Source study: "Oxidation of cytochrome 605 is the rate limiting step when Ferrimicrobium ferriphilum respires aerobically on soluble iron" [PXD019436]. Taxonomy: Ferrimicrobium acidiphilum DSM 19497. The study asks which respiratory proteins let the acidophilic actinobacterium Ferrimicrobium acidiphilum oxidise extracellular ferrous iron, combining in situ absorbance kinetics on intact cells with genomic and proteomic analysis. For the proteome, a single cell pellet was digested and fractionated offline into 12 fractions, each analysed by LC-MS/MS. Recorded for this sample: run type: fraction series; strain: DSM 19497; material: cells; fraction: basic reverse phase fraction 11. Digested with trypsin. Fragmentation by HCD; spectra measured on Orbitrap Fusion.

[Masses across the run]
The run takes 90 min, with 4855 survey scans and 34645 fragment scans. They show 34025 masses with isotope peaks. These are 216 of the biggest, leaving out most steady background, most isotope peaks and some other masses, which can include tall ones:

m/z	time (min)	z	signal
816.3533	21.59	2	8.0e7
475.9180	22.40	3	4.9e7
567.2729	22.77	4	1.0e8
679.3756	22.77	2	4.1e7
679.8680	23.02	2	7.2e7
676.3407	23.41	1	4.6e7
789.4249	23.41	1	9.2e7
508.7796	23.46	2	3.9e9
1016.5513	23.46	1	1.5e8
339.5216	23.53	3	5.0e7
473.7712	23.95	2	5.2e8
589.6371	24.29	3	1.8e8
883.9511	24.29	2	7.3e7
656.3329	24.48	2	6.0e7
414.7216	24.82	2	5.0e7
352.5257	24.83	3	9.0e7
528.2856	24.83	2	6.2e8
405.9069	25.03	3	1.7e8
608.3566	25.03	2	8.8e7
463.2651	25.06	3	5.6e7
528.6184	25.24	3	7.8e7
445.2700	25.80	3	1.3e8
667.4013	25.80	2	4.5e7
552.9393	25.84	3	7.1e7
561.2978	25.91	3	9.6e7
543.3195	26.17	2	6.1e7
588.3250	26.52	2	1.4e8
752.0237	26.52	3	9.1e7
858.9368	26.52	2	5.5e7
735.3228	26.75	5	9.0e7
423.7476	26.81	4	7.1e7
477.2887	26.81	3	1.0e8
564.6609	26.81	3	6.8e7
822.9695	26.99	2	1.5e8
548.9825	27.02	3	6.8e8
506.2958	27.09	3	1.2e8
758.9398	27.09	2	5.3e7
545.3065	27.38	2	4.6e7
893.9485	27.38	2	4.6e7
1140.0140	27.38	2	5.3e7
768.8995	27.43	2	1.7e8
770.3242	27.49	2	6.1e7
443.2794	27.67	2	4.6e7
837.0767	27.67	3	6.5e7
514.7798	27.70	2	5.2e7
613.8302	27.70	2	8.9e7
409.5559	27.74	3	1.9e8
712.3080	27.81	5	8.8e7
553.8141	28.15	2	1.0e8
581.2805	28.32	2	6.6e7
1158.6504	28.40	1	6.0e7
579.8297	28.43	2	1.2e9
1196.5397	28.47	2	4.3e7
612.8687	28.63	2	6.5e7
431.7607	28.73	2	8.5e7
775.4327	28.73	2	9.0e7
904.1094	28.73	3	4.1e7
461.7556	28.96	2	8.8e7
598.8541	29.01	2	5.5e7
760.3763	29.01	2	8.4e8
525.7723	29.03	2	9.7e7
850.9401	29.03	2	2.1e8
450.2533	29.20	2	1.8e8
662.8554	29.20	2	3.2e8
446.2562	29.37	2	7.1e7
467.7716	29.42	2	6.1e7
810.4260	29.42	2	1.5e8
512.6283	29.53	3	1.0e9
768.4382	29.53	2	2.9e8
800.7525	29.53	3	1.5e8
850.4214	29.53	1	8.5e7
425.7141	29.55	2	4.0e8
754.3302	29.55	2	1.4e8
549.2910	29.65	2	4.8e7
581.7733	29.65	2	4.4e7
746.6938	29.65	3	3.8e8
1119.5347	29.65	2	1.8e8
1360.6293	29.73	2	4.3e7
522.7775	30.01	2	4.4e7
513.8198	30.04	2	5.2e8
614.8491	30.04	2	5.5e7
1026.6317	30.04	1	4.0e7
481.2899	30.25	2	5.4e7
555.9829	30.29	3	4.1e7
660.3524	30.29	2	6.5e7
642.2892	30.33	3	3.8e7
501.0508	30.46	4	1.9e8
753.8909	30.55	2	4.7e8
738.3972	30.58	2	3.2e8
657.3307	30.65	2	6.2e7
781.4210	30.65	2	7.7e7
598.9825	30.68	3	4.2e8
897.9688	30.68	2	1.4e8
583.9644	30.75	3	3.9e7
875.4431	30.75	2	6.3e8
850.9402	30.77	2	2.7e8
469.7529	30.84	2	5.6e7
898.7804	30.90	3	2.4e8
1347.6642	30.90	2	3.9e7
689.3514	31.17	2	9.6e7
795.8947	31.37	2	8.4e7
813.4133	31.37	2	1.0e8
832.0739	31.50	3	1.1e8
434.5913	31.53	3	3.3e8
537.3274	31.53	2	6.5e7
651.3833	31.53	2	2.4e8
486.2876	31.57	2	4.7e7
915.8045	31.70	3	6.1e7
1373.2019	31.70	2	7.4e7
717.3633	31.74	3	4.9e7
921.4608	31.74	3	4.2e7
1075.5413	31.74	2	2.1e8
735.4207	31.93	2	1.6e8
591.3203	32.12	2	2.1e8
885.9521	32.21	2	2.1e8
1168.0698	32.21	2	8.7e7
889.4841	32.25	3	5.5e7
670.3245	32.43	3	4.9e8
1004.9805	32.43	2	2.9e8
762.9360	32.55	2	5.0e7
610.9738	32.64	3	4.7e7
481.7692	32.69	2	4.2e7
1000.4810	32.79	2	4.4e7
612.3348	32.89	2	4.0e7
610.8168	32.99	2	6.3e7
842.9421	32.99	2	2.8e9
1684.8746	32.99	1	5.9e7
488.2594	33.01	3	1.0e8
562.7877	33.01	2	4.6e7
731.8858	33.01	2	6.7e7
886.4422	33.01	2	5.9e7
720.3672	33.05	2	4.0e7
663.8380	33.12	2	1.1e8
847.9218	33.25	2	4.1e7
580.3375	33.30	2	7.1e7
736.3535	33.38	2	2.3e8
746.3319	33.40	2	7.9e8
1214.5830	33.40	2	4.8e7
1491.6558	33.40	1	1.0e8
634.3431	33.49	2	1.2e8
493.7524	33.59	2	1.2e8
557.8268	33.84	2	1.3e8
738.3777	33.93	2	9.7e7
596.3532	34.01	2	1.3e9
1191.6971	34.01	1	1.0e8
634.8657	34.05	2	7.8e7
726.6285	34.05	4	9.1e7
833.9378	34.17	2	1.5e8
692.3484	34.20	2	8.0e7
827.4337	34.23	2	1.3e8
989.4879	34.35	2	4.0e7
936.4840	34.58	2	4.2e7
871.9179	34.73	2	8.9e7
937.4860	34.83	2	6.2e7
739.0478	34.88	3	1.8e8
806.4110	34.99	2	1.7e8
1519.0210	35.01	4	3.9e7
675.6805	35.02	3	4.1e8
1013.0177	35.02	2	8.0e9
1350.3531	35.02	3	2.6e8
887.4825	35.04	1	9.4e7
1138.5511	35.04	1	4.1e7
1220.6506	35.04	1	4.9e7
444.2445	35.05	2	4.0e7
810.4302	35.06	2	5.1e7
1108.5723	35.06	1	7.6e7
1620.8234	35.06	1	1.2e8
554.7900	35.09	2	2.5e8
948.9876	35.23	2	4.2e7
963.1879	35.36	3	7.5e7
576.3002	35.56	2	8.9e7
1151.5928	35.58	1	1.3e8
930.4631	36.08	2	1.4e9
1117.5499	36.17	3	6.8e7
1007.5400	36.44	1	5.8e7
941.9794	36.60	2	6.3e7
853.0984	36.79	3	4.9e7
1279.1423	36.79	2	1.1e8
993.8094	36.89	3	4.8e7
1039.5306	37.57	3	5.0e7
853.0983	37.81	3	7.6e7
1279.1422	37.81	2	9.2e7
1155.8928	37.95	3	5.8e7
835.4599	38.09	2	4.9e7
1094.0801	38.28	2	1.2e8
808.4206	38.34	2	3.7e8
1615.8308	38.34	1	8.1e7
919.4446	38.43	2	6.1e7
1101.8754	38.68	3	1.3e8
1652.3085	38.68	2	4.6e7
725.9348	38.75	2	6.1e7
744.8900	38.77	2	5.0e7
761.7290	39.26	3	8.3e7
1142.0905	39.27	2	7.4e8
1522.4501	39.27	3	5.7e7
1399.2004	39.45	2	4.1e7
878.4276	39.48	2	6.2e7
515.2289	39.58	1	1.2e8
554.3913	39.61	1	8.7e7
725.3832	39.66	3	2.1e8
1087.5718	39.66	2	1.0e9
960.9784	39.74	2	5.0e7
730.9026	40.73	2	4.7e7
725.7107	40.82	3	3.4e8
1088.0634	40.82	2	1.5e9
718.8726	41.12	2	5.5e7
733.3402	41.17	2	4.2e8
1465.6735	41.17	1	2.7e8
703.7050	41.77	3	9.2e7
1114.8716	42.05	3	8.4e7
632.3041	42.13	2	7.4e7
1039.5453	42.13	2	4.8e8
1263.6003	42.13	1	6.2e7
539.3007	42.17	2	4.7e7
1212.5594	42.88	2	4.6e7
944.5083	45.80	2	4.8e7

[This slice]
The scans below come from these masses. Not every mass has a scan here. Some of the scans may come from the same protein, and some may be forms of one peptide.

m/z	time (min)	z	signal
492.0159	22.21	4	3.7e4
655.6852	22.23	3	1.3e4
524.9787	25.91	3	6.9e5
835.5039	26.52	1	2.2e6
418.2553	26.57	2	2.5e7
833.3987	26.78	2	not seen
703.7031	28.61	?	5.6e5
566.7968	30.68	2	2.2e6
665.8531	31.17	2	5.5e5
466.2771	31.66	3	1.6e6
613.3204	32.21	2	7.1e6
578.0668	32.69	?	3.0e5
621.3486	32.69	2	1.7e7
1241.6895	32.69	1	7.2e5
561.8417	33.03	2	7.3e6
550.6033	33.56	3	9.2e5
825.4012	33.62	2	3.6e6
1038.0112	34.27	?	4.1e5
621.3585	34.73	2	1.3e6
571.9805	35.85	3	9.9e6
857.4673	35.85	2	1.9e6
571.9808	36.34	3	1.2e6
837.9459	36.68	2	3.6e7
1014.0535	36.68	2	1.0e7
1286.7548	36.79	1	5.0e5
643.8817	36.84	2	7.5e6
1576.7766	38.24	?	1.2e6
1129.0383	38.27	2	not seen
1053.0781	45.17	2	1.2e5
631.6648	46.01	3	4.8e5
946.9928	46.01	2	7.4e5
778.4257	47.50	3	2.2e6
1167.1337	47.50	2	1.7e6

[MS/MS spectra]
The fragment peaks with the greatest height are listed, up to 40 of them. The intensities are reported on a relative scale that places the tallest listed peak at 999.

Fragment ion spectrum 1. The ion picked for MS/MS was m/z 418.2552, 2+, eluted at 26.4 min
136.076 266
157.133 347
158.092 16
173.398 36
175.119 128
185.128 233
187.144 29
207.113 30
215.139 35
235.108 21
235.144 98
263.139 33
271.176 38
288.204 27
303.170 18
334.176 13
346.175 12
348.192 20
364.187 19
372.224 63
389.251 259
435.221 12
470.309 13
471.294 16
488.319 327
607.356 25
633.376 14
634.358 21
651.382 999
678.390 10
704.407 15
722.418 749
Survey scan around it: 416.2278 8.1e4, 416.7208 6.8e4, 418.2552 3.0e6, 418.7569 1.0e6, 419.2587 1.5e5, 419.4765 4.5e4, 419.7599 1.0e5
Best match: IAYVTLR
Match probability: 0.99
Other candidates: n/a
Protein: Large ribosomal subunit protein uL23 (rplW, A0A0D8FXM9)
Marked peaks: 651.382 = y5, 722.418 = y6, 157.133 = a2, 488.319 = y4, 136.076 = imm(Y), 389.251 = y3, 185.128 = b2, 175.119 = y1, 235.144 = int. YV-CO, 372.224 = y3-NH3, 271.176 = y2-NH3, 215.139 = int. TL, 263.139 = int. YV, 207.113 = int. AY-CO, 187.144 = int. TL-CO, 288.204 = y2, 235.108 = int. AY, 634.358 = y5-NH3, 348.192 = b3, 364.187 = int. YVT, 471.294 = y4-NH3, 158.092 = y1-NH3, 704.407 = y6-H2O, 633.376 = y5-H2O, 334.176 = int. AYV, 470.309 = y4-H2O, 346.175 = int. YVT-H2O, 435.221 = int. AYVT

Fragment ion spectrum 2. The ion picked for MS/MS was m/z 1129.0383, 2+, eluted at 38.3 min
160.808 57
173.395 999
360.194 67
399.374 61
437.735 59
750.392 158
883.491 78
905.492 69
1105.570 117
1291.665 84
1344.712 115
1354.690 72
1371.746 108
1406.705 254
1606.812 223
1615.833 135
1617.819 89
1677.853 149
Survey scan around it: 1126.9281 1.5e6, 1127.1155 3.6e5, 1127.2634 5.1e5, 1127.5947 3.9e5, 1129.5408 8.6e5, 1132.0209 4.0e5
Best match: EAQ(deam)SYASIDSVQNLYNLANR
Match probability: 0.85
Other candidates: n/a
Protein: Putative oxidoreductase YdbC (ydbC1, A0A0D8FVS5)
Marked peaks: 1406.705 = y12, 1606.812 = y14, 750.392 = y6, 1677.853 = y15, 1105.570 = y9, 1291.665 = y11, 360.194 = y3

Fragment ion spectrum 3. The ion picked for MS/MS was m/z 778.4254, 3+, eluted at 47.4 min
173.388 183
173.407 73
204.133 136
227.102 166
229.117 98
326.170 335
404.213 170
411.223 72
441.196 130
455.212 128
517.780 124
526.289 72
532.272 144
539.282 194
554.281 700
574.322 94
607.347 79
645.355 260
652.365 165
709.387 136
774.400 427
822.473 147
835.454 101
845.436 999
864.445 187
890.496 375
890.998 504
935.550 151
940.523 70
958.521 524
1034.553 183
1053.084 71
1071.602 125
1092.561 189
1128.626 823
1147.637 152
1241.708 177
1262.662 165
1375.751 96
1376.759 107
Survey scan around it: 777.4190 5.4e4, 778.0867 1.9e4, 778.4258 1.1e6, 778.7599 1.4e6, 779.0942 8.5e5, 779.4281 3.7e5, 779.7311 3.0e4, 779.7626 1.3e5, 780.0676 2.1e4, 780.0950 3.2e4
Best match: IDPEVPLAEQIGLLAELQAEGK
Match probability: 0.99
Other candidates: n/a
Protein: Putative oxidoreductase YdbC (ydbC1, A0A0D8FVS5)
Marked peaks: 845.436 = y8, 1128.626 = y11, 554.281 = b5, 958.521 = y9, 890.998 = y17++ isotope, 774.400 = y7, 890.496 = y17++, 326.170 = b3, 645.355 = y6, 539.282 = int. PLAEQ, 1092.561 = b10, 1241.708 = y12, 404.213 = y4, 227.102 = int. PE, 652.365 = int. PLAEQI, 1262.662 = b12, 532.272 = y5, 204.133 = y2, 441.196 = int. DPEV, 455.212 = b4, 1071.602 = y10, 1376.759 = b13 isotope, 835.454 = b8, 229.117 = b2, 1375.751 = b13, 607.347 = int. PEVPLA, 411.223 = int. PLAE, 526.289 = a5, 1053.084 = y20++

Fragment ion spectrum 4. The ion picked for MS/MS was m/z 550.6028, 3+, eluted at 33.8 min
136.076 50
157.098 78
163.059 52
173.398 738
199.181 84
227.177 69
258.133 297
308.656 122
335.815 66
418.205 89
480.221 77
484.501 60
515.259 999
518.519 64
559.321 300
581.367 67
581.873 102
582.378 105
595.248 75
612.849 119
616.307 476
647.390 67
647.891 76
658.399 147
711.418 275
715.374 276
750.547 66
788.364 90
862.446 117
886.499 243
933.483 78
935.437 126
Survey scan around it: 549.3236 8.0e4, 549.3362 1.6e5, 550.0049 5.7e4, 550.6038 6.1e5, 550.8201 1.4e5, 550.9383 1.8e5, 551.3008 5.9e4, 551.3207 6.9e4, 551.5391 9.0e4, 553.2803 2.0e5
Best match: GVVENMSAFVTPGGER
Match probability: 0.90
Other candidates: n/a
Protein: Iron-sulfur cluster carrier protein (minD, A0A0D8FSW5)
Marked peaks: 515.259 = y5, 616.307 = y6, 258.133 = y5++, 715.374 = y7, 935.437 = b9, 308.656 = y6++, 862.446 = y8, 788.364 = b8, 418.205 = y4, 933.483 = y9, 157.098 = b2

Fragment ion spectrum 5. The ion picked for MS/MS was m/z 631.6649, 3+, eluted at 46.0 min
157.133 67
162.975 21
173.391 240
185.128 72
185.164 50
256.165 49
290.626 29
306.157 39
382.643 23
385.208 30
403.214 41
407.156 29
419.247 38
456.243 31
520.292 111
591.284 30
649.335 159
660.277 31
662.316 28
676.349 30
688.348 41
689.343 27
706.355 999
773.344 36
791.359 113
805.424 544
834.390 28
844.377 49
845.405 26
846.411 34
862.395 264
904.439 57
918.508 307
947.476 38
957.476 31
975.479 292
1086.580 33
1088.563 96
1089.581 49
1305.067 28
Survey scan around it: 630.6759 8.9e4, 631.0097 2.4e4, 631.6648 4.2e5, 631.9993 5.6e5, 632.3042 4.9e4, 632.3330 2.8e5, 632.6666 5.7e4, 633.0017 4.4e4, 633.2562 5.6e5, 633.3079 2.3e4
Best match: ALAEAGYDAILVGETLMR
Match probability: 0.99
Other candidates: n/a
Protein: indole-3-glycerol-phosphate synthase (trpC, A0A0D8FS28)
Marked peaks: 706.355 = y6, 805.424 = y7, 918.508 = y8, 975.479 = b10, 862.395 = b9, 649.335 = y5, 791.359 = b8, 520.292 = y4, 1088.563 = b11, 185.128 = b2, 157.133 = a2, 844.377 = b9-H2O, 256.165 = b3, 688.348 = y6-H2O, 403.214 = y7++, 306.157 = y2, 419.247 = y3, 773.344 = b8-H2O, 846.411 = y16-NH3++, 456.243 = b5, 957.476 = b10-H2O, 385.208 = b4, 407.156 = int. AGYD

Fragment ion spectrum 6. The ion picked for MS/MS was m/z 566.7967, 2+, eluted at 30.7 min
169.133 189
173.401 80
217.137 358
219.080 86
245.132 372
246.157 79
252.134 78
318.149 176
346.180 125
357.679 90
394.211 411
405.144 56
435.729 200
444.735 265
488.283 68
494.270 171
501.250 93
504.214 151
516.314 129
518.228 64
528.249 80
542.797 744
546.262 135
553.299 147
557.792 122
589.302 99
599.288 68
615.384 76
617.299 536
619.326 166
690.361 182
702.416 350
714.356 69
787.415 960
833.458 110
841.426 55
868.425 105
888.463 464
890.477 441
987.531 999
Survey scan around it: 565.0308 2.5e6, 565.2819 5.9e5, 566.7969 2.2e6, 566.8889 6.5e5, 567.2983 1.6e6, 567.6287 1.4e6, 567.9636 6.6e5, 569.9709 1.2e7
Best match: LMTPAMLEAR
Match probability: 0.99
Other candidates: n/a
Protein: Iron-sulfur cluster carrier protein (minD, A0A0D8FSW5)
Marked peaks: 787.415 = y7, 888.463 = y8, 394.211 = y7++, 245.132 = b2, 217.137 = a2, 444.735 = y8++, 435.729 = y8-H2O++, 690.361 = y6, 619.326 = y5, 346.180 = b3, 557.792 = p-H2O++, 501.250 = y9-H2O++, 246.157 = y2, 488.283 = y4
Another precursor seems to contribute: M(ox)AVLDAPPGMSVQQIK (3+, m/z 567.63): 219.080 = b2, 318.149 = b3, 516.314 = y4, 546.262 = b5, 615.384 = y5, 617.299 = b6, 702.416 = y6, 714.356 = b7, 833.458 = y7, 868.425 = b9, 890.477 = y8, 987.531 = y9

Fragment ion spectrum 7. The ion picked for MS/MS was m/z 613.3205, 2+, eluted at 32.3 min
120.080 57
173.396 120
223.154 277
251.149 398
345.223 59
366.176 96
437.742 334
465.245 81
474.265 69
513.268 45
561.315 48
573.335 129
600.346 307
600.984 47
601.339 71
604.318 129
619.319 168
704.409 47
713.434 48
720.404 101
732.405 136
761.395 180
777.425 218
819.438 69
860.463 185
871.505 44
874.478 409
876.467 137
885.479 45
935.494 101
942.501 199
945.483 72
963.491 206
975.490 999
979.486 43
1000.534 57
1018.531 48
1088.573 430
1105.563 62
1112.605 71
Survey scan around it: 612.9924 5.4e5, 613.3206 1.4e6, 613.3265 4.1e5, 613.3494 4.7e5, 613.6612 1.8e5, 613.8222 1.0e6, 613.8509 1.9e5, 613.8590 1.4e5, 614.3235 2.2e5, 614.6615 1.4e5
Best match: HLDVAELWSR
Match probability: 0.99
Other candidates: n/a
Protein: Sensor-like histidine kinase SenX3 (senX3, A0A0D8FR34)
Marked peaks: 975.490 = y8, 1088.573 = y9, 251.149 = b2, 223.154 = a2, 860.463 = y7, 761.395 = y6, 604.318 = p-H2O++, 366.176 = b3, 465.245 = b4, 561.315 = y4

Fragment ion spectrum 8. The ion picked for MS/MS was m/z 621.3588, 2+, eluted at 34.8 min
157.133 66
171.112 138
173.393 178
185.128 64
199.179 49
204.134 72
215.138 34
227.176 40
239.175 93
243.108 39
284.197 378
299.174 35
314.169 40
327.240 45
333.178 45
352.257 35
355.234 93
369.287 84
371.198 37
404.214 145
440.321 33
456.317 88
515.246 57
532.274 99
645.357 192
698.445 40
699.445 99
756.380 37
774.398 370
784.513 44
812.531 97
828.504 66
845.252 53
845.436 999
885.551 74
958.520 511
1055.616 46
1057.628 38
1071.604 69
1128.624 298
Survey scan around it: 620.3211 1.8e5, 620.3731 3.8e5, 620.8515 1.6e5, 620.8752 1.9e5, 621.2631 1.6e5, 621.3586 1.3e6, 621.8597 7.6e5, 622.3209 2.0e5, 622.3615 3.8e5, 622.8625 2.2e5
Relative to scan 3, this peptide measures about 1091.55 Da lighter. The peaks in common include scan 3's y4, y5, y6, y7, y8, y9, y10 and y11. Shifted by that mass: scan 3's b12 to 171.112 (b2 here), b13 to 284.197 (b3 here).
Best match: IGLLAELQAEGK
Match probability: 0.99
Other candidates: n/a
Protein: Putative oxidoreductase YdbC (ydbC1, A0A0D8FVS5)
Marked peaks: 845.436 = y8, 958.520 = y9, 284.197 = b3, 774.398 = y7, 1128.624 = y11, 645.357 = y6, 404.214 = y4, 171.112 = b2, 532.274 = y5, 355.234 = int. GLLA, 204.134 = y2, 1071.604 = y10, 157.133 = int. LA-CO, 185.128 = int. LA, 515.246 = y5-NH3, 199.179 = int. LL-CO, 333.178 = y3, 314.169 = int. LAE, 227.176 = int. LL

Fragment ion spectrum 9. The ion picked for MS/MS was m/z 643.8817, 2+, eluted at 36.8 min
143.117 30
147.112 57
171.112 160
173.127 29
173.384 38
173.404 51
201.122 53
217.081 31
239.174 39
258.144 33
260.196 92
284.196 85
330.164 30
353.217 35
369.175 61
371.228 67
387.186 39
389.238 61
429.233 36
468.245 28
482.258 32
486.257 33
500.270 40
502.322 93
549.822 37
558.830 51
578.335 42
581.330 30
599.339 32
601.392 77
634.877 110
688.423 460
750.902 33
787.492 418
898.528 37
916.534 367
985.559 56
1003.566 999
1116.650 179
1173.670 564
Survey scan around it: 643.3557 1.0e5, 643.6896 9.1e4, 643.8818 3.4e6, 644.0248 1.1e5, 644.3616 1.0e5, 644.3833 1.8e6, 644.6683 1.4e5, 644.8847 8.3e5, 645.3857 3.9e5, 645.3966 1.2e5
Best match: IGLSEVSVLEIK
Match probability: 0.99
Other candidates: n/a
Protein: Putative oxidoreductase YdbC (ydbC1, A0A0D8FVS5)
Marked peaks: 1003.566 = y9, 1173.670 = y11, 688.423 = y6, 787.492 = y7, 916.534 = y8, 1116.650 = y10, 171.112 = b2, 634.877 = p-H2O++, 502.322 = y4, 260.196 = y2, 284.196 = b3, 601.392 = y5, 371.228 = b4, 389.238 = y3, 147.112 = y1, 985.559 = y9-H2O, 201.122 = int. LS, 558.830 = y10++, 578.335 = y11-H2O++, 500.270 = b5, 387.186 = int. GLSE, 898.528 = b9, 549.822 = y10-H2O++, 429.233 = int. LSEV, 353.217 = b4-H2O, 258.144 = int. GLS, 482.258 = b5-H2O, 599.339 = b6, 217.081 = int. SE, 330.164 = int. LSE, 143.117 = a2, 581.330 = b6-H2O, 173.127 = int. LS-CO

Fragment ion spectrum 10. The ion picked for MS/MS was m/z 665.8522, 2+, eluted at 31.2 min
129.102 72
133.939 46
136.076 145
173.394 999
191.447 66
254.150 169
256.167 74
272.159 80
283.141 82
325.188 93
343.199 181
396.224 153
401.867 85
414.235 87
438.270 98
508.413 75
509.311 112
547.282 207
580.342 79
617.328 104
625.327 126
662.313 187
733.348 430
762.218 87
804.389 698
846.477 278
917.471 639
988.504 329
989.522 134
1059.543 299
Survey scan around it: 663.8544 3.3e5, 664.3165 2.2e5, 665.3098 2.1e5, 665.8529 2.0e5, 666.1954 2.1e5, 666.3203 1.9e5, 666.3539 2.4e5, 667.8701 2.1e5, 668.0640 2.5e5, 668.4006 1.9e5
Best match: ASIAALAADAEATR
Match probability: 0.99
Other candidates: n/a
Protein: Aminotransferase (FEAC_05990, A0A0D8FWK7)
Marked peaks: 804.389 = y8, 917.471 = y9, 733.348 = y7, 988.504 = y10, 1059.543 = y11, 547.282 = y5, 662.313 = y6, 343.199 = b4, 254.150 = b3-H2O, 396.224 = b5-H2O, 509.311 = b6-H2O, 325.188 = b4-H2O, 414.235 = b5, 272.159 = b3, 580.342 = b7-H2O, 256.167 = int. IAA

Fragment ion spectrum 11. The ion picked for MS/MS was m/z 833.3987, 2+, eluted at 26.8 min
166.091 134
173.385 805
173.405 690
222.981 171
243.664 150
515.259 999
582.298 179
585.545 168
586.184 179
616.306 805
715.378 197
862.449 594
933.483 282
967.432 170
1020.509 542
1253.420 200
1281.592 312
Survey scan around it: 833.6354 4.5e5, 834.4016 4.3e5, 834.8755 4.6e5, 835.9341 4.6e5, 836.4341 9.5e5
Compared with scan 4, this peptide measures about 16.00 Da heavier. The peaks in common include scan 4's y5, y6, y7, y8 and y9.
Best match: GVVENM(ox)SAFVTPGGER
Match probability: 0.90
Other candidates: n/a
Protein: Iron-sulfur cluster carrier protein (minD, A0A0D8FSW5)
Marked peaks: 515.259 = y5, 616.306 = y6, 862.449 = y8, 1020.509 = y10, 1281.592 = y12, 933.483 = y9, 715.378 = y7

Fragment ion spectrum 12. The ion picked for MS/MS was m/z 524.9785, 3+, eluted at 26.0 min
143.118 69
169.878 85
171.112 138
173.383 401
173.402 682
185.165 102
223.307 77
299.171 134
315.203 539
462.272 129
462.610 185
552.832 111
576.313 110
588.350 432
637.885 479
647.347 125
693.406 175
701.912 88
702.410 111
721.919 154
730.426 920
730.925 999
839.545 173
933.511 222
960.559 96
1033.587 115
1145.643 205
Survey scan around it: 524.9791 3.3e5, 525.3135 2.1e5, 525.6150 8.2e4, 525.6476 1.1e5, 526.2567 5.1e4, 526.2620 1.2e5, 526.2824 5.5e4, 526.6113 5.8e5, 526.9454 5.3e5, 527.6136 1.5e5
Best match: IGQVAAGHGVIAAIPAK
Match probability: 0.99
Other candidates: n/a
Protein: tRNA N6-adenosine threonylcarbamoyltransferase (tsaD, A0A0D8FXS1)
Marked peaks: 730.925 = y16++ isotope, 730.426 = y16++, 315.203 = y3, 637.885 = y14++, 588.350 = y13++, 1145.643 = b13, 693.406 = y15-NH3++, 839.545 = y9, 721.919 = y16-NH3++, 171.112 = b2, 299.171 = b3, 702.410 = y15++ isotope, 552.832 = y12++, 701.912 = y15++, 143.118 = a2

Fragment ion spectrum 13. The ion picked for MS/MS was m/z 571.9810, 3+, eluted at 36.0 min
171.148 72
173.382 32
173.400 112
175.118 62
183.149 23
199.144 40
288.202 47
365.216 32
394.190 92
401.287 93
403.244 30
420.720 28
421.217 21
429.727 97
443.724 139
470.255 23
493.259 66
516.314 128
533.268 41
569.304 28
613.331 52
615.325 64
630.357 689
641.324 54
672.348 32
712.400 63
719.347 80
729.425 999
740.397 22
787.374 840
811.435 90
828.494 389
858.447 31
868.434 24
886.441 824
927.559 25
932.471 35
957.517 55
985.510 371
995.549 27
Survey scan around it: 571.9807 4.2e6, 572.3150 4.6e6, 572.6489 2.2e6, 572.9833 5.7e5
Best match: FRVPDGDVVVNDLIR
Match probability: 0.99
Other candidates: n/a
Protein: Glutamate--tRNA ligase (gltX, A0A0D8FW12)
Marked peaks: 729.425 = y6, 787.374 = b7, 886.441 = b8, 630.357 = y5, 828.494 = y7, 985.510 = b9, 443.724 = b8++, 516.314 = y4, 401.287 = y3, 394.190 = b7++, 171.148 = int. VV-CO, 493.259 = b9++, 615.325 = b5, 712.400 = y6-NH3, 175.118 = y1, 957.517 = a9, 613.331 = y5-NH3, 288.202 = y2, 199.144 = int. VV, 672.348 = b6, 365.216 = y6++, 858.447 = a8, 403.244 = b3, 927.559 = y8, 868.434 = b8-H2O

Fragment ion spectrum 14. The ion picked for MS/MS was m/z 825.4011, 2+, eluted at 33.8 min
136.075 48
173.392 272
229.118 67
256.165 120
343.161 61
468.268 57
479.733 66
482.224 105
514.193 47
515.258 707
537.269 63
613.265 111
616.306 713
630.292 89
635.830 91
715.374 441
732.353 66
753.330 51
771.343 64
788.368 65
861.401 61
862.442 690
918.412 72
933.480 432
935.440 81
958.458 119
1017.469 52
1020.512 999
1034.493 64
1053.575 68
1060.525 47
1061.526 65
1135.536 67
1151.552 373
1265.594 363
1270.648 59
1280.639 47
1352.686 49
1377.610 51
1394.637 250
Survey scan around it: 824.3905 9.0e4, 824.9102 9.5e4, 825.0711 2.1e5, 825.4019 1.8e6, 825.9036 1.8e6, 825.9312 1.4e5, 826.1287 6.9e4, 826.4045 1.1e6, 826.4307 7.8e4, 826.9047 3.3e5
Same neutral mass as scan 4, at another charge and at about the same time. Recurring here: scan 4's b8, y5, y6, y7, y8 and y9.
Best match: GVVENMSAFVTPGGER
Match probability: 0.99
Other candidates: n/a
Protein: Iron-sulfur cluster carrier protein (minD, A0A0D8FSW5)
Marked peaks: 1020.512 = y10, 616.306 = y6, 515.258 = y5, 862.442 = y8, 715.374 = y7, 933.480 = y9, 1151.552 = y11, 1265.594 = y12, 1394.637 = y13, 256.165 = b3, 613.265 = b6-NH3, 482.224 = b5-NH3, 630.292 = b6, 918.412 = b9-NH3, 229.118 = int. VE, 1135.536 = b11, 788.368 = b8, 1034.493 = b10, 343.161 = int. VEN, 1017.469 = b10-NH3, 1377.610 = y13-NH3

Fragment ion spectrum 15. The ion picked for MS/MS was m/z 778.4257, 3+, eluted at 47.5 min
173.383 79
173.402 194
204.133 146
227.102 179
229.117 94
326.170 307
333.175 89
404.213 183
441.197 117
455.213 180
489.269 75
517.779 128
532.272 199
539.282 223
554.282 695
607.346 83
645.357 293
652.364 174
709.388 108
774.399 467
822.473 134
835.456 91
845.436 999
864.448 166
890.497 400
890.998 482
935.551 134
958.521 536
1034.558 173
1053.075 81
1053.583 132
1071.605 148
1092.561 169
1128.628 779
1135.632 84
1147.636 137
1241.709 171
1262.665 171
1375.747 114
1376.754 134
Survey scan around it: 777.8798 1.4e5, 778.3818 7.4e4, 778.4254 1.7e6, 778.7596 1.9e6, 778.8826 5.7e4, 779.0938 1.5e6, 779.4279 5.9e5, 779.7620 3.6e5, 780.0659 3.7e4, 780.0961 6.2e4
Same precursor as scan 3 and at about the same time. The peaks in common include scan 3's y7, y8, y9, y10, y11, y12, y17++ and y20++.
Best match: IDPEVPLAEQIGLLAELQAEGK
Match probability: 0.99
Other candidates: n/a
Protein: Putative oxidoreductase YdbC (ydbC1, A0A0D8FVS5)
Marked peaks: 845.436 = y8, 1128.628 = y11, 554.282 = b5, 958.521 = y9, 890.998 = y17++ isotope, 774.399 = y7, 890.497 = y17++, 326.170 = b3, 645.357 = y6, 539.282 = int. PLAEQ, 532.272 = y5, 404.213 = y4, 455.213 = b4, 227.102 = int. PE, 652.364 = int. PLAEQI, 1241.709 = y12, 1262.665 = b12, 1092.561 = b10, 1071.605 = y10, 204.133 = y2, 1376.754 = b13 isotope, 1053.583 = y20++ isotope, 441.197 = int. DPEV, 1375.747 = b13, 229.117 = b2, 835.456 = b8, 333.175 = y3, 607.346 = int. PEVPLA, 1053.075 = y20++

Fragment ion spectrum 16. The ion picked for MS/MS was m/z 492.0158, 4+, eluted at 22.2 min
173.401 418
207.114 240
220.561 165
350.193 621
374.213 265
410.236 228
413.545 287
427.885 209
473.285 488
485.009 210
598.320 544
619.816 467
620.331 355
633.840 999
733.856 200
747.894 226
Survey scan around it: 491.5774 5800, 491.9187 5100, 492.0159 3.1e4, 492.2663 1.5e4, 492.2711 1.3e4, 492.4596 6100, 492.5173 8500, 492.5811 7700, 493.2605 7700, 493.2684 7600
Best match: RVNAQLHYVGGAPEVAQR
Match probability: 0.90
Other candidates: n/a
Protein: Iron-sulfur cluster carrier protein (minD, A0A0D8FSW5)
Marked peaks: 633.840 = b12++, 350.193 = y6++, 598.320 = b11++, 473.285 = y4, 374.213 = y3, 410.236 = b7++

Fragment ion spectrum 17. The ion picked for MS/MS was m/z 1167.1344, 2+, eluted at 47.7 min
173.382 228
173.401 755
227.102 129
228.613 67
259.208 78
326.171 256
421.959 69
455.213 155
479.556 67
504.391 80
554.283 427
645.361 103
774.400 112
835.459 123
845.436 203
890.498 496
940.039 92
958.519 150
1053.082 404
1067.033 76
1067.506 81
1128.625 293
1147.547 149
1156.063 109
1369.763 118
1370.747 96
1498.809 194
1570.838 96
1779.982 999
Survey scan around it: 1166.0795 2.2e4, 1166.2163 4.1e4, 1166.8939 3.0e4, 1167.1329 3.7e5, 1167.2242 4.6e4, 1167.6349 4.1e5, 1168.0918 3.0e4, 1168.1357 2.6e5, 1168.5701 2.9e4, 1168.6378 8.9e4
Same neutral mass as scan 3, in a different charge state and at about the same time. Shared peaks include scan 3's b8, y6, y7, y8, y9, y11, y17++ and y20++.
Best match: IDPEVPLAEQIGLLAELQAEGK
Match probability: 0.99
Other candidates: n/a
Protein: Putative oxidoreductase YdbC (ydbC1, A0A0D8FVS5)
Marked peaks: 1779.982 = y17, 890.498 = y17++, 554.283 = b5, 1053.082 = y20++, 1128.625 = y11, 326.171 = b3, 845.436 = y8, 1498.809 = y14, 455.213 = b4, 958.519 = y9, 227.102 = int. PE, 835.459 = b8, 1369.763 = y13, 774.400 = y7, 645.361 = y6, 940.039 = y18++

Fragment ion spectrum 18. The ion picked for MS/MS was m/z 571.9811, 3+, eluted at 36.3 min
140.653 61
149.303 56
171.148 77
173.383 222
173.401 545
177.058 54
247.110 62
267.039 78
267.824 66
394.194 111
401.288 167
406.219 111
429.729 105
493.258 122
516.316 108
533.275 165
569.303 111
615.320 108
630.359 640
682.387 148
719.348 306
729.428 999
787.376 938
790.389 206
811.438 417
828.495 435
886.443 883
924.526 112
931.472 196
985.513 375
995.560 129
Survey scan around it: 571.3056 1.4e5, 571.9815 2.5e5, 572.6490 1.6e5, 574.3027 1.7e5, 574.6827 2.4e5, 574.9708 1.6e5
Same precursor as scan 13 and at about the same time. Shared peaks include scan 13's b8, b9, b9++, y3, y4, y5, y6 and y7.
Best match: FRVPDGDVVVNDLIR
Match probability: 0.99
Other candidates: n/a
Protein: Glutamate--tRNA ligase (gltX, A0A0D8FW12)
Marked peaks: 729.428 = y6, 787.376 = b7, 886.443 = b8, 630.359 = y5, 828.495 = y7, 985.513 = b9, 401.288 = y3, 493.258 = b9++, 394.194 = b7++, 516.316 = y4

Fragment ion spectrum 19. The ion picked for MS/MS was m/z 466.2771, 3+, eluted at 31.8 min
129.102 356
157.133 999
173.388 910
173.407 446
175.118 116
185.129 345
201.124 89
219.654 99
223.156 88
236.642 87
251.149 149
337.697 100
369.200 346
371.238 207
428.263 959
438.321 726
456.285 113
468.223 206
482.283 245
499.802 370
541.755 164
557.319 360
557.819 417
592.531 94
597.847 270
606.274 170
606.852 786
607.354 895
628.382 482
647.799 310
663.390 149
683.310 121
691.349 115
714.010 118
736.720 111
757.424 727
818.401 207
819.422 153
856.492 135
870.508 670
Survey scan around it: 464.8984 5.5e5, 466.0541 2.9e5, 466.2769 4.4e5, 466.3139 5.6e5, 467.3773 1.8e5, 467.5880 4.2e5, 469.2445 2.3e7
Best match: ALVDKLESLGPVR
Match probability: 0.99
Other candidates: n/a
Protein: Iron-sulfur cluster carrier protein (minD, A0A0D8FSW5)
Marked peaks: 157.133 = a2, 428.263 = y4, 607.354 = y11++ isotope, 606.852 = y11++, 757.424 = y7, 870.508 = y8, 628.382 = y6, 557.819 = y10++ isotope, 499.802 = y9++, 557.319 = y10++, 185.129 = b2, 597.847 = y11-H2O++, 371.238 = y3, 663.390 = y12++, 856.492 = b8, 175.118 = y1, 456.285 = int. LVDK, 201.124 = int. SL

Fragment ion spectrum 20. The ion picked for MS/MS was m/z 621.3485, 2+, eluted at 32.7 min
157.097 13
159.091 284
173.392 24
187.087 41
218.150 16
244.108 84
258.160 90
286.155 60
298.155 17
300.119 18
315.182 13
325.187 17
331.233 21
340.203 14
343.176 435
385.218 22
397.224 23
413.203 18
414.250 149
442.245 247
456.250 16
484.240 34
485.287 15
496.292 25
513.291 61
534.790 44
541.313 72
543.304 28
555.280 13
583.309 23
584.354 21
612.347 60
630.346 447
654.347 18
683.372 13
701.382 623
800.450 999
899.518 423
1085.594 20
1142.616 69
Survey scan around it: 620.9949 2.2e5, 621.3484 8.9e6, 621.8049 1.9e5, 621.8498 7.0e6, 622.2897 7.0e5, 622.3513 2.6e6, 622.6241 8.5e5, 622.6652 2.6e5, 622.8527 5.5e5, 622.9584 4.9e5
Best match: VGWVVAPSDIAK
Match probability: 0.99
Other candidates: n/a
Protein: Aminotransferase (FEAC_05990, A0A0D8FWK7)
Marked peaks: 800.450 = y8, 701.382 = y7, 630.346 = y6, 343.176 = b3, 899.518 = y9, 159.091 = imm(W), 442.245 = b4, 414.250 = a4, 258.160 = int. WV-CO, 244.108 = int. GW, 541.313 = b5, 1142.616 = y11, 286.155 = int. WV, 612.347 = b6, 534.790 = y10-NH3++, 484.240 = int. PSDIA, 543.304 = y10++, 331.233 = y3, 584.354 = a6, 1085.594 = y10, 300.119 = int. PSD, 413.203 = int. PSDI, 218.150 = y2, 683.372 = y7-H2O, 157.097 = b2, 315.182 = a3

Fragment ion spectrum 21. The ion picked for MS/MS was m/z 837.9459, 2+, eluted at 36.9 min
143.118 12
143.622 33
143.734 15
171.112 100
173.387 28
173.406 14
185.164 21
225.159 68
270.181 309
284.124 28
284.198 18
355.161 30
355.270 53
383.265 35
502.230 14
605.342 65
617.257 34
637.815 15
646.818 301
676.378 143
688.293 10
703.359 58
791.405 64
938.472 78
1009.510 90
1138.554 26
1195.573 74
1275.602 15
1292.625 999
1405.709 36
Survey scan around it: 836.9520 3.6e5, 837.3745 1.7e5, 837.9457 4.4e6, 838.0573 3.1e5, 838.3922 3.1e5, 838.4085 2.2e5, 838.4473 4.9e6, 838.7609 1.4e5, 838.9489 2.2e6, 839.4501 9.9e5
Best match: VAVIPGEAFDAPGYLR
Match probability: 0.99
Other candidates: n/a
Protein: Aminotransferase (FEAC_05990, A0A0D8FWK7)
Marked peaks: 1292.625 = y12, 270.181 = b3, 646.818 = y12++, 676.378 = y6, 171.112 = b2, 1009.510 = y9, 938.472 = y8, 1195.573 = y11, 605.342 = y5, 791.405 = y7, 703.359 = y13++, 355.270 = a4, 1405.709 = y13, 383.265 = b4, 617.257 = int. PGEAFD, 355.161 = int. PGEA, 284.124 = int. PGE, 1138.554 = y10, 284.198 = int. AVI, 637.815 = y12-H2O++, 1275.602 = y12-NH3, 502.230 = int. PGEAF, 143.118 = a2

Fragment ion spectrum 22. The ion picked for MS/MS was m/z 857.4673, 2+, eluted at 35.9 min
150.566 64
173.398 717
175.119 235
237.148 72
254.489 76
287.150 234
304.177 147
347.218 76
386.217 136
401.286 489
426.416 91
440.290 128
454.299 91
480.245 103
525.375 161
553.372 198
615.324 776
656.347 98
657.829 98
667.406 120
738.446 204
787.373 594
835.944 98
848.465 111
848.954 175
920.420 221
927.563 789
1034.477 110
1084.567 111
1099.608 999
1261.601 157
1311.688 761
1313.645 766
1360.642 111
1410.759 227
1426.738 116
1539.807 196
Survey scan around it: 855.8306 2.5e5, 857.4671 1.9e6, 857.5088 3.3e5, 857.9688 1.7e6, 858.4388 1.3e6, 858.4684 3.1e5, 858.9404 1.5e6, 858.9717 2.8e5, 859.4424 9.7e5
The same neutral mass as scan 13, at another charge and at about the same time. Recurring here: that scan's b5, b7, y1, y3 and y8.
Best match: FRVPDGDVVVNDLIR
Match probability: 0.99
Other candidates: n/a
Protein: Glutamate--tRNA ligase (gltX, A0A0D8FW12)
Marked peaks: 1099.608 = y10, 927.563 = y8, 615.324 = b5, 1313.645 = b12, 1311.688 = y12, 787.373 = b7, 401.286 = y3, 175.119 = y1, 287.150 = b2-NH3, 1410.759 = y13, 1539.807 = b14, 848.954 = p-NH3++, 304.177 = b2, 386.217 = b3-NH3, 1426.738 = b13, 848.465 = p-H2O++, 1084.567 = b10, 656.347 = y12++

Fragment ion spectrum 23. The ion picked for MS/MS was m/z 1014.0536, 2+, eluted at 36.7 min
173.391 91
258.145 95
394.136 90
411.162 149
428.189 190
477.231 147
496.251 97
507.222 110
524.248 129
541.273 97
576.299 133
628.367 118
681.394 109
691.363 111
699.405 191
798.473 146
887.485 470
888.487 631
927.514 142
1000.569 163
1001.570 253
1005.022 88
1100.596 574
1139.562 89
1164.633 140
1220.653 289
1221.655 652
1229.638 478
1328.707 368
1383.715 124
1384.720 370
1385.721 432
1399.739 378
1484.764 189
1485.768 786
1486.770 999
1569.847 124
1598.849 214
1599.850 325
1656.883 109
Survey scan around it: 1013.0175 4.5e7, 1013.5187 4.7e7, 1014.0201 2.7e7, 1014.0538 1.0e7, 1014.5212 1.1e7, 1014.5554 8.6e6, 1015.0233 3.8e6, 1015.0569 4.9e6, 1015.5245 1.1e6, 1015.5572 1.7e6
Best match: TGVLSGLAVEPSQVIVTN(deam)GGK
Match probability: 0.80
Other candidates: n/a
Protein: Aminotransferase (FEAC_05990, A0A0D8FWK7), if the peptide is right
Marked peaks: 1221.655 = b13-H2O, 1100.596 = y11, 1229.638 = y12, 1399.739 = y14, 1328.707 = y13, 699.405 = b8, 477.231 = y5, 798.473 = b9, 927.514 = b10, 576.299 = y6, 1569.847 = y16, 628.367 = b7, 1656.883 = y17, 681.394 = b8-H2O, 258.145 = b3

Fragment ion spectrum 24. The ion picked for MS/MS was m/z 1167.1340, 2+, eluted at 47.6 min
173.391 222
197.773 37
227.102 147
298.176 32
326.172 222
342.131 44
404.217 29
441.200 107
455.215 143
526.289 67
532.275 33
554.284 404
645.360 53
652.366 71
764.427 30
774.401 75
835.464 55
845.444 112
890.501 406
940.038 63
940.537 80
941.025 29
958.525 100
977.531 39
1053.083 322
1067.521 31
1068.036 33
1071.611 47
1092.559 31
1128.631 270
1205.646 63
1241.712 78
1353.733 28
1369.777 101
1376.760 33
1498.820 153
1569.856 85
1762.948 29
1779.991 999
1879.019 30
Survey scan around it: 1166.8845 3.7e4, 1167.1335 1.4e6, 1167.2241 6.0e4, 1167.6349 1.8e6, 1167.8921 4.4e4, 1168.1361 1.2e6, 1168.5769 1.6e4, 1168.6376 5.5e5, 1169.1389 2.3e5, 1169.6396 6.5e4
Same precursor as scan 17 and at about the same time. Recurring here: scan 17's y9, y11, y13, y14, y17, y17++, y18++ and y20++.
Best match: IDPEVPLAEQIGLLAELQAEGK
Match probability: 0.99
Other candidates: n/a
Protein: Putative oxidoreductase YdbC (ydbC1, A0A0D8FVS5)
Marked peaks: 1779.991 = y17, 890.501 = y17++, 554.284 = b5, 1053.083 = y20++, 1128.631 = y11, 326.172 = b3, 1498.820 = y14, 227.102 = int. PE, 455.215 = b4, 845.444 = y8, 441.200 = int. DPEV, 1369.777 = y13, 958.525 = y9, 1569.856 = y15, 940.537 = y18++ isotope, 1241.712 = y12, 774.401 = y7, 652.366 = int. PLAEQI, 526.289 = a5, 1205.646 = b11, 940.038 = y18++, 835.464 = b8, 645.360 = y6, 1071.611 = y10, 342.131 = int. DPE, 532.275 = y5, 298.176 = a3, 1092.559 = b10, 764.427 = b7, 404.217 = y4

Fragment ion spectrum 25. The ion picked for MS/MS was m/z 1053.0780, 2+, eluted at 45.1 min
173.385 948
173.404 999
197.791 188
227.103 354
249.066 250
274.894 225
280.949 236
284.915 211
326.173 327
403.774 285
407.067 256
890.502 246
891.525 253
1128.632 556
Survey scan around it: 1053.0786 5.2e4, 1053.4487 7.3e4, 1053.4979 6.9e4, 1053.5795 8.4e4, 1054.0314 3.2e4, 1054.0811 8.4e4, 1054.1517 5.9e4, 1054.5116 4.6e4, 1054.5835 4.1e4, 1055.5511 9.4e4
Relative to scan 24, this peptide measures about 228.11 Da lighter. Recurring here: scan 24's y11 and y17++. Shifted by that mass: scan 24's b4 to 227.103 (b2 here), b5 to 326.173 (b3 here).
Best match: PEVPLAEQIGLLAELQAEGK
Match probability: 0.60
Other candidates: n/a
Protein: Putative oxidoreductase YdbC (ydbC1, A0A0D8FVS5), if the peptide is right
Marked peaks: 1128.632 = y11, 227.103 = b2, 326.173 = b3, 890.502 = y17++

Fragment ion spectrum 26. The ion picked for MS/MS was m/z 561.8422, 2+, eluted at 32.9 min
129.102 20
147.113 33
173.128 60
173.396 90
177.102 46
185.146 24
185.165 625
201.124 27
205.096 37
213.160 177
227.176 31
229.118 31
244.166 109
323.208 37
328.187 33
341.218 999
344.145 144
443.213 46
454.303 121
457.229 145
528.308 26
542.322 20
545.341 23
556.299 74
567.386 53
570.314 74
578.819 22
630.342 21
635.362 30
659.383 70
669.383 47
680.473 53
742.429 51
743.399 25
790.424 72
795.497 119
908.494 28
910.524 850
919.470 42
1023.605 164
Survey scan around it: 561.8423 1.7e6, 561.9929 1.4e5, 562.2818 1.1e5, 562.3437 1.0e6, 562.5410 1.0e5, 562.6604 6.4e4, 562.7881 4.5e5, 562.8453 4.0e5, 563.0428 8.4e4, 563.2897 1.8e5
Best match: VIDDLILPPK
Match probability: 0.99
Other candidates: n/a
Protein: Iron-sulfur cluster carrier protein (minD, A0A0D8FSW5)
Marked peaks: 341.218 = y3, 910.524 = y8, 185.165 = a2, 213.160 = b2, 1023.605 = y9, 457.229 = int. IDDL, 344.145 = int. IDD, 454.303 = y4, 795.497 = y7, 244.166 = y2, 556.299 = b5, 680.473 = y6, 567.386 = y5, 669.383 = b6, 443.213 = b4, 323.208 = y3-H2O, 147.113 = y1, 328.187 = b3, 229.118 = int. ID, 227.176 = int. LI, 201.124 = int. ID-CO, 129.102 = y1-H2O

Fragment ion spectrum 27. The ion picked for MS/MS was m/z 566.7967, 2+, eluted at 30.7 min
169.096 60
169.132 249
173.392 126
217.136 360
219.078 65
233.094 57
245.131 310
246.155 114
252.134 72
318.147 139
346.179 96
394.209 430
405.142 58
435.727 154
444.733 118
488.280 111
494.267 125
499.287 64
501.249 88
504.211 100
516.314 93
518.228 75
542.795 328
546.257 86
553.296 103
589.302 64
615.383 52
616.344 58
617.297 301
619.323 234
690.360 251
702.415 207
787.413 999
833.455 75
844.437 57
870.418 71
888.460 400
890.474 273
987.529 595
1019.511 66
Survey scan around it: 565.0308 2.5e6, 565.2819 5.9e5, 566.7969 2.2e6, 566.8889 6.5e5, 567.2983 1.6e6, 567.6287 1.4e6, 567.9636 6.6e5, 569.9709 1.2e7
The same precursor as scan 6 and at about the same time. The peaks in common include that scan's y2, y4, y5, y6, y7, y7++, y8 and y8++.
Best match: LMTPAMLEAR
Match probability: 0.99
Other candidates: n/a
Protein: Iron-sulfur cluster carrier protein (minD, A0A0D8FSW5)
Marked peaks: 787.413 = y7, 394.209 = y7++, 888.460 = y8, 217.136 = a2, 245.131 = b2, 690.360 = y6, 619.323 = y5, 435.727 = y8-H2O++, 444.733 = y8++, 246.155 = y2, 488.280 = y4, 346.179 = b3, 501.249 = y9-H2O++, 169.096 = int. PA, 233.094 = int. MT
Another precursor seems to contribute: M(ox)AVLDAPPGMSVQQIK (3+, m/z 567.63): 219.078 = b2, 318.147 = b3, 516.314 = y4, 546.257 = b5, 615.383 = y5, 617.297 = b6, 702.415 = y6, 833.455 = y7, 890.474 = y8, 987.529 = y9

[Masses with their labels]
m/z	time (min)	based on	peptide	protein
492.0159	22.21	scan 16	RVNAQLHYVGGAPEVAQR	minD
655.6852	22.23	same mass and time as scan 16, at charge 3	RVNAQLHYVGGAPEVAQR	minD
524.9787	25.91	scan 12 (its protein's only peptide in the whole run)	IGQVAAGHGVIAAIPAK	tsaD (rests on one peptide)
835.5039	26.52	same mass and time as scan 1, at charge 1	IAYVTLR	rplW
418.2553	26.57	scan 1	IAYVTLR	rplW
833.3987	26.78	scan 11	GVVENM(ox)SAFVTPGGER	minD
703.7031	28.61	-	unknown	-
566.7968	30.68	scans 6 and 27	LMTPAMLEAR	minD
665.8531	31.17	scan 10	ASIAALAADAEATR	Aminotransferase (A0A0D8FWK7)
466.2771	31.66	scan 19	ALVDKLESLGPVR	minD
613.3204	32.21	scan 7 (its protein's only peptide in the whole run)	HLDVAELWSR	senX3 (rests on one peptide)
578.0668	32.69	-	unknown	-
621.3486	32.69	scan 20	VGWVVAPSDIAK	Aminotransferase (A0A0D8FWK7)
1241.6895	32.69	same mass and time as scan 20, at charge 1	VGWVVAPSDIAK	Aminotransferase (A0A0D8FWK7)
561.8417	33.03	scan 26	VIDDLILPPK	minD
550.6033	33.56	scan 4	GVVENMSAFVTPGGER	minD
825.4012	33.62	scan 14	GVVENMSAFVTPGGER	minD
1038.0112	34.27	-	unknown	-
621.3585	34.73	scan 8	IGLLAELQAEGK	ydbC1
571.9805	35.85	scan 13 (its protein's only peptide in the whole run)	FRVPDGDVVVNDLIR	gltX (rests on one peptide)
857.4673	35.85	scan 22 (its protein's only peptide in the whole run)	FRVPDGDVVVNDLIR	gltX (rests on one peptide)
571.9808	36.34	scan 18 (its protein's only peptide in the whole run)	FRVPDGDVVVNDLIR	gltX (rests on one peptide)
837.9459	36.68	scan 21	VAVIPGEAFDAPGYLR	Aminotransferase (A0A0D8FWK7)
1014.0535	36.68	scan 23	TGVLSGLAVEPSQVIVTN(deam)GGK (uncertain)	Aminotransferase (A0A0D8FWK7), if the peptide is right
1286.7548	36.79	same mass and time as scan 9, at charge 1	IGLSEVSVLEIK	ydbC1
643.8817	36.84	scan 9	IGLSEVSVLEIK	ydbC1
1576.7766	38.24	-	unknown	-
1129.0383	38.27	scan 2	EAQ(deam)SYASIDSVQNLYNLANR	ydbC1
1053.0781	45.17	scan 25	PEVPLAEQIGLLAELQAEGK (uncertain)	ydbC1, if the peptide is right
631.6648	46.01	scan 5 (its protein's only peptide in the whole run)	ALAEAGYDAILVGETLMR	trpC (rests on one peptide)
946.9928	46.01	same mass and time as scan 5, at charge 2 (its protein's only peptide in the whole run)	ALAEAGYDAILVGETLMR	trpC (rests on one peptide)
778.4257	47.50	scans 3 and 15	IDPEVPLAEQIGLLAELQAEGK	ydbC1
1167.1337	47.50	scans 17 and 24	IDPEVPLAEQIGLLAELQAEGK	ydbC1

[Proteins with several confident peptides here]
- Scans 2, 3, 8, 9, 15, 17 and 24: 4 peptides of Putative oxidoreductase YdbC (ydbC1, A0A0D8FVS5). These scans cover residues 132-153 and 157-188 of its 284 residues. Scan 25 may belong here too.
- Scans 4, 6, 11, 14, 16, 19, 26 and 27: 5 peptides of Iron-sulfur cluster carrier protein (minD, A0A0D8FSW5). These scans cover residues 40-57, 91-100, 170-179, 278-293 and 348-360 of its 371 residues.
- Scans 10, 20 and 21: 3 peptides of Aminotransferase (FEAC_05990, A0A0D8FWK7). These scans cover residues 251-262, 282-295 and 362-377 of its 401 residues. Scan 23 may belong here too.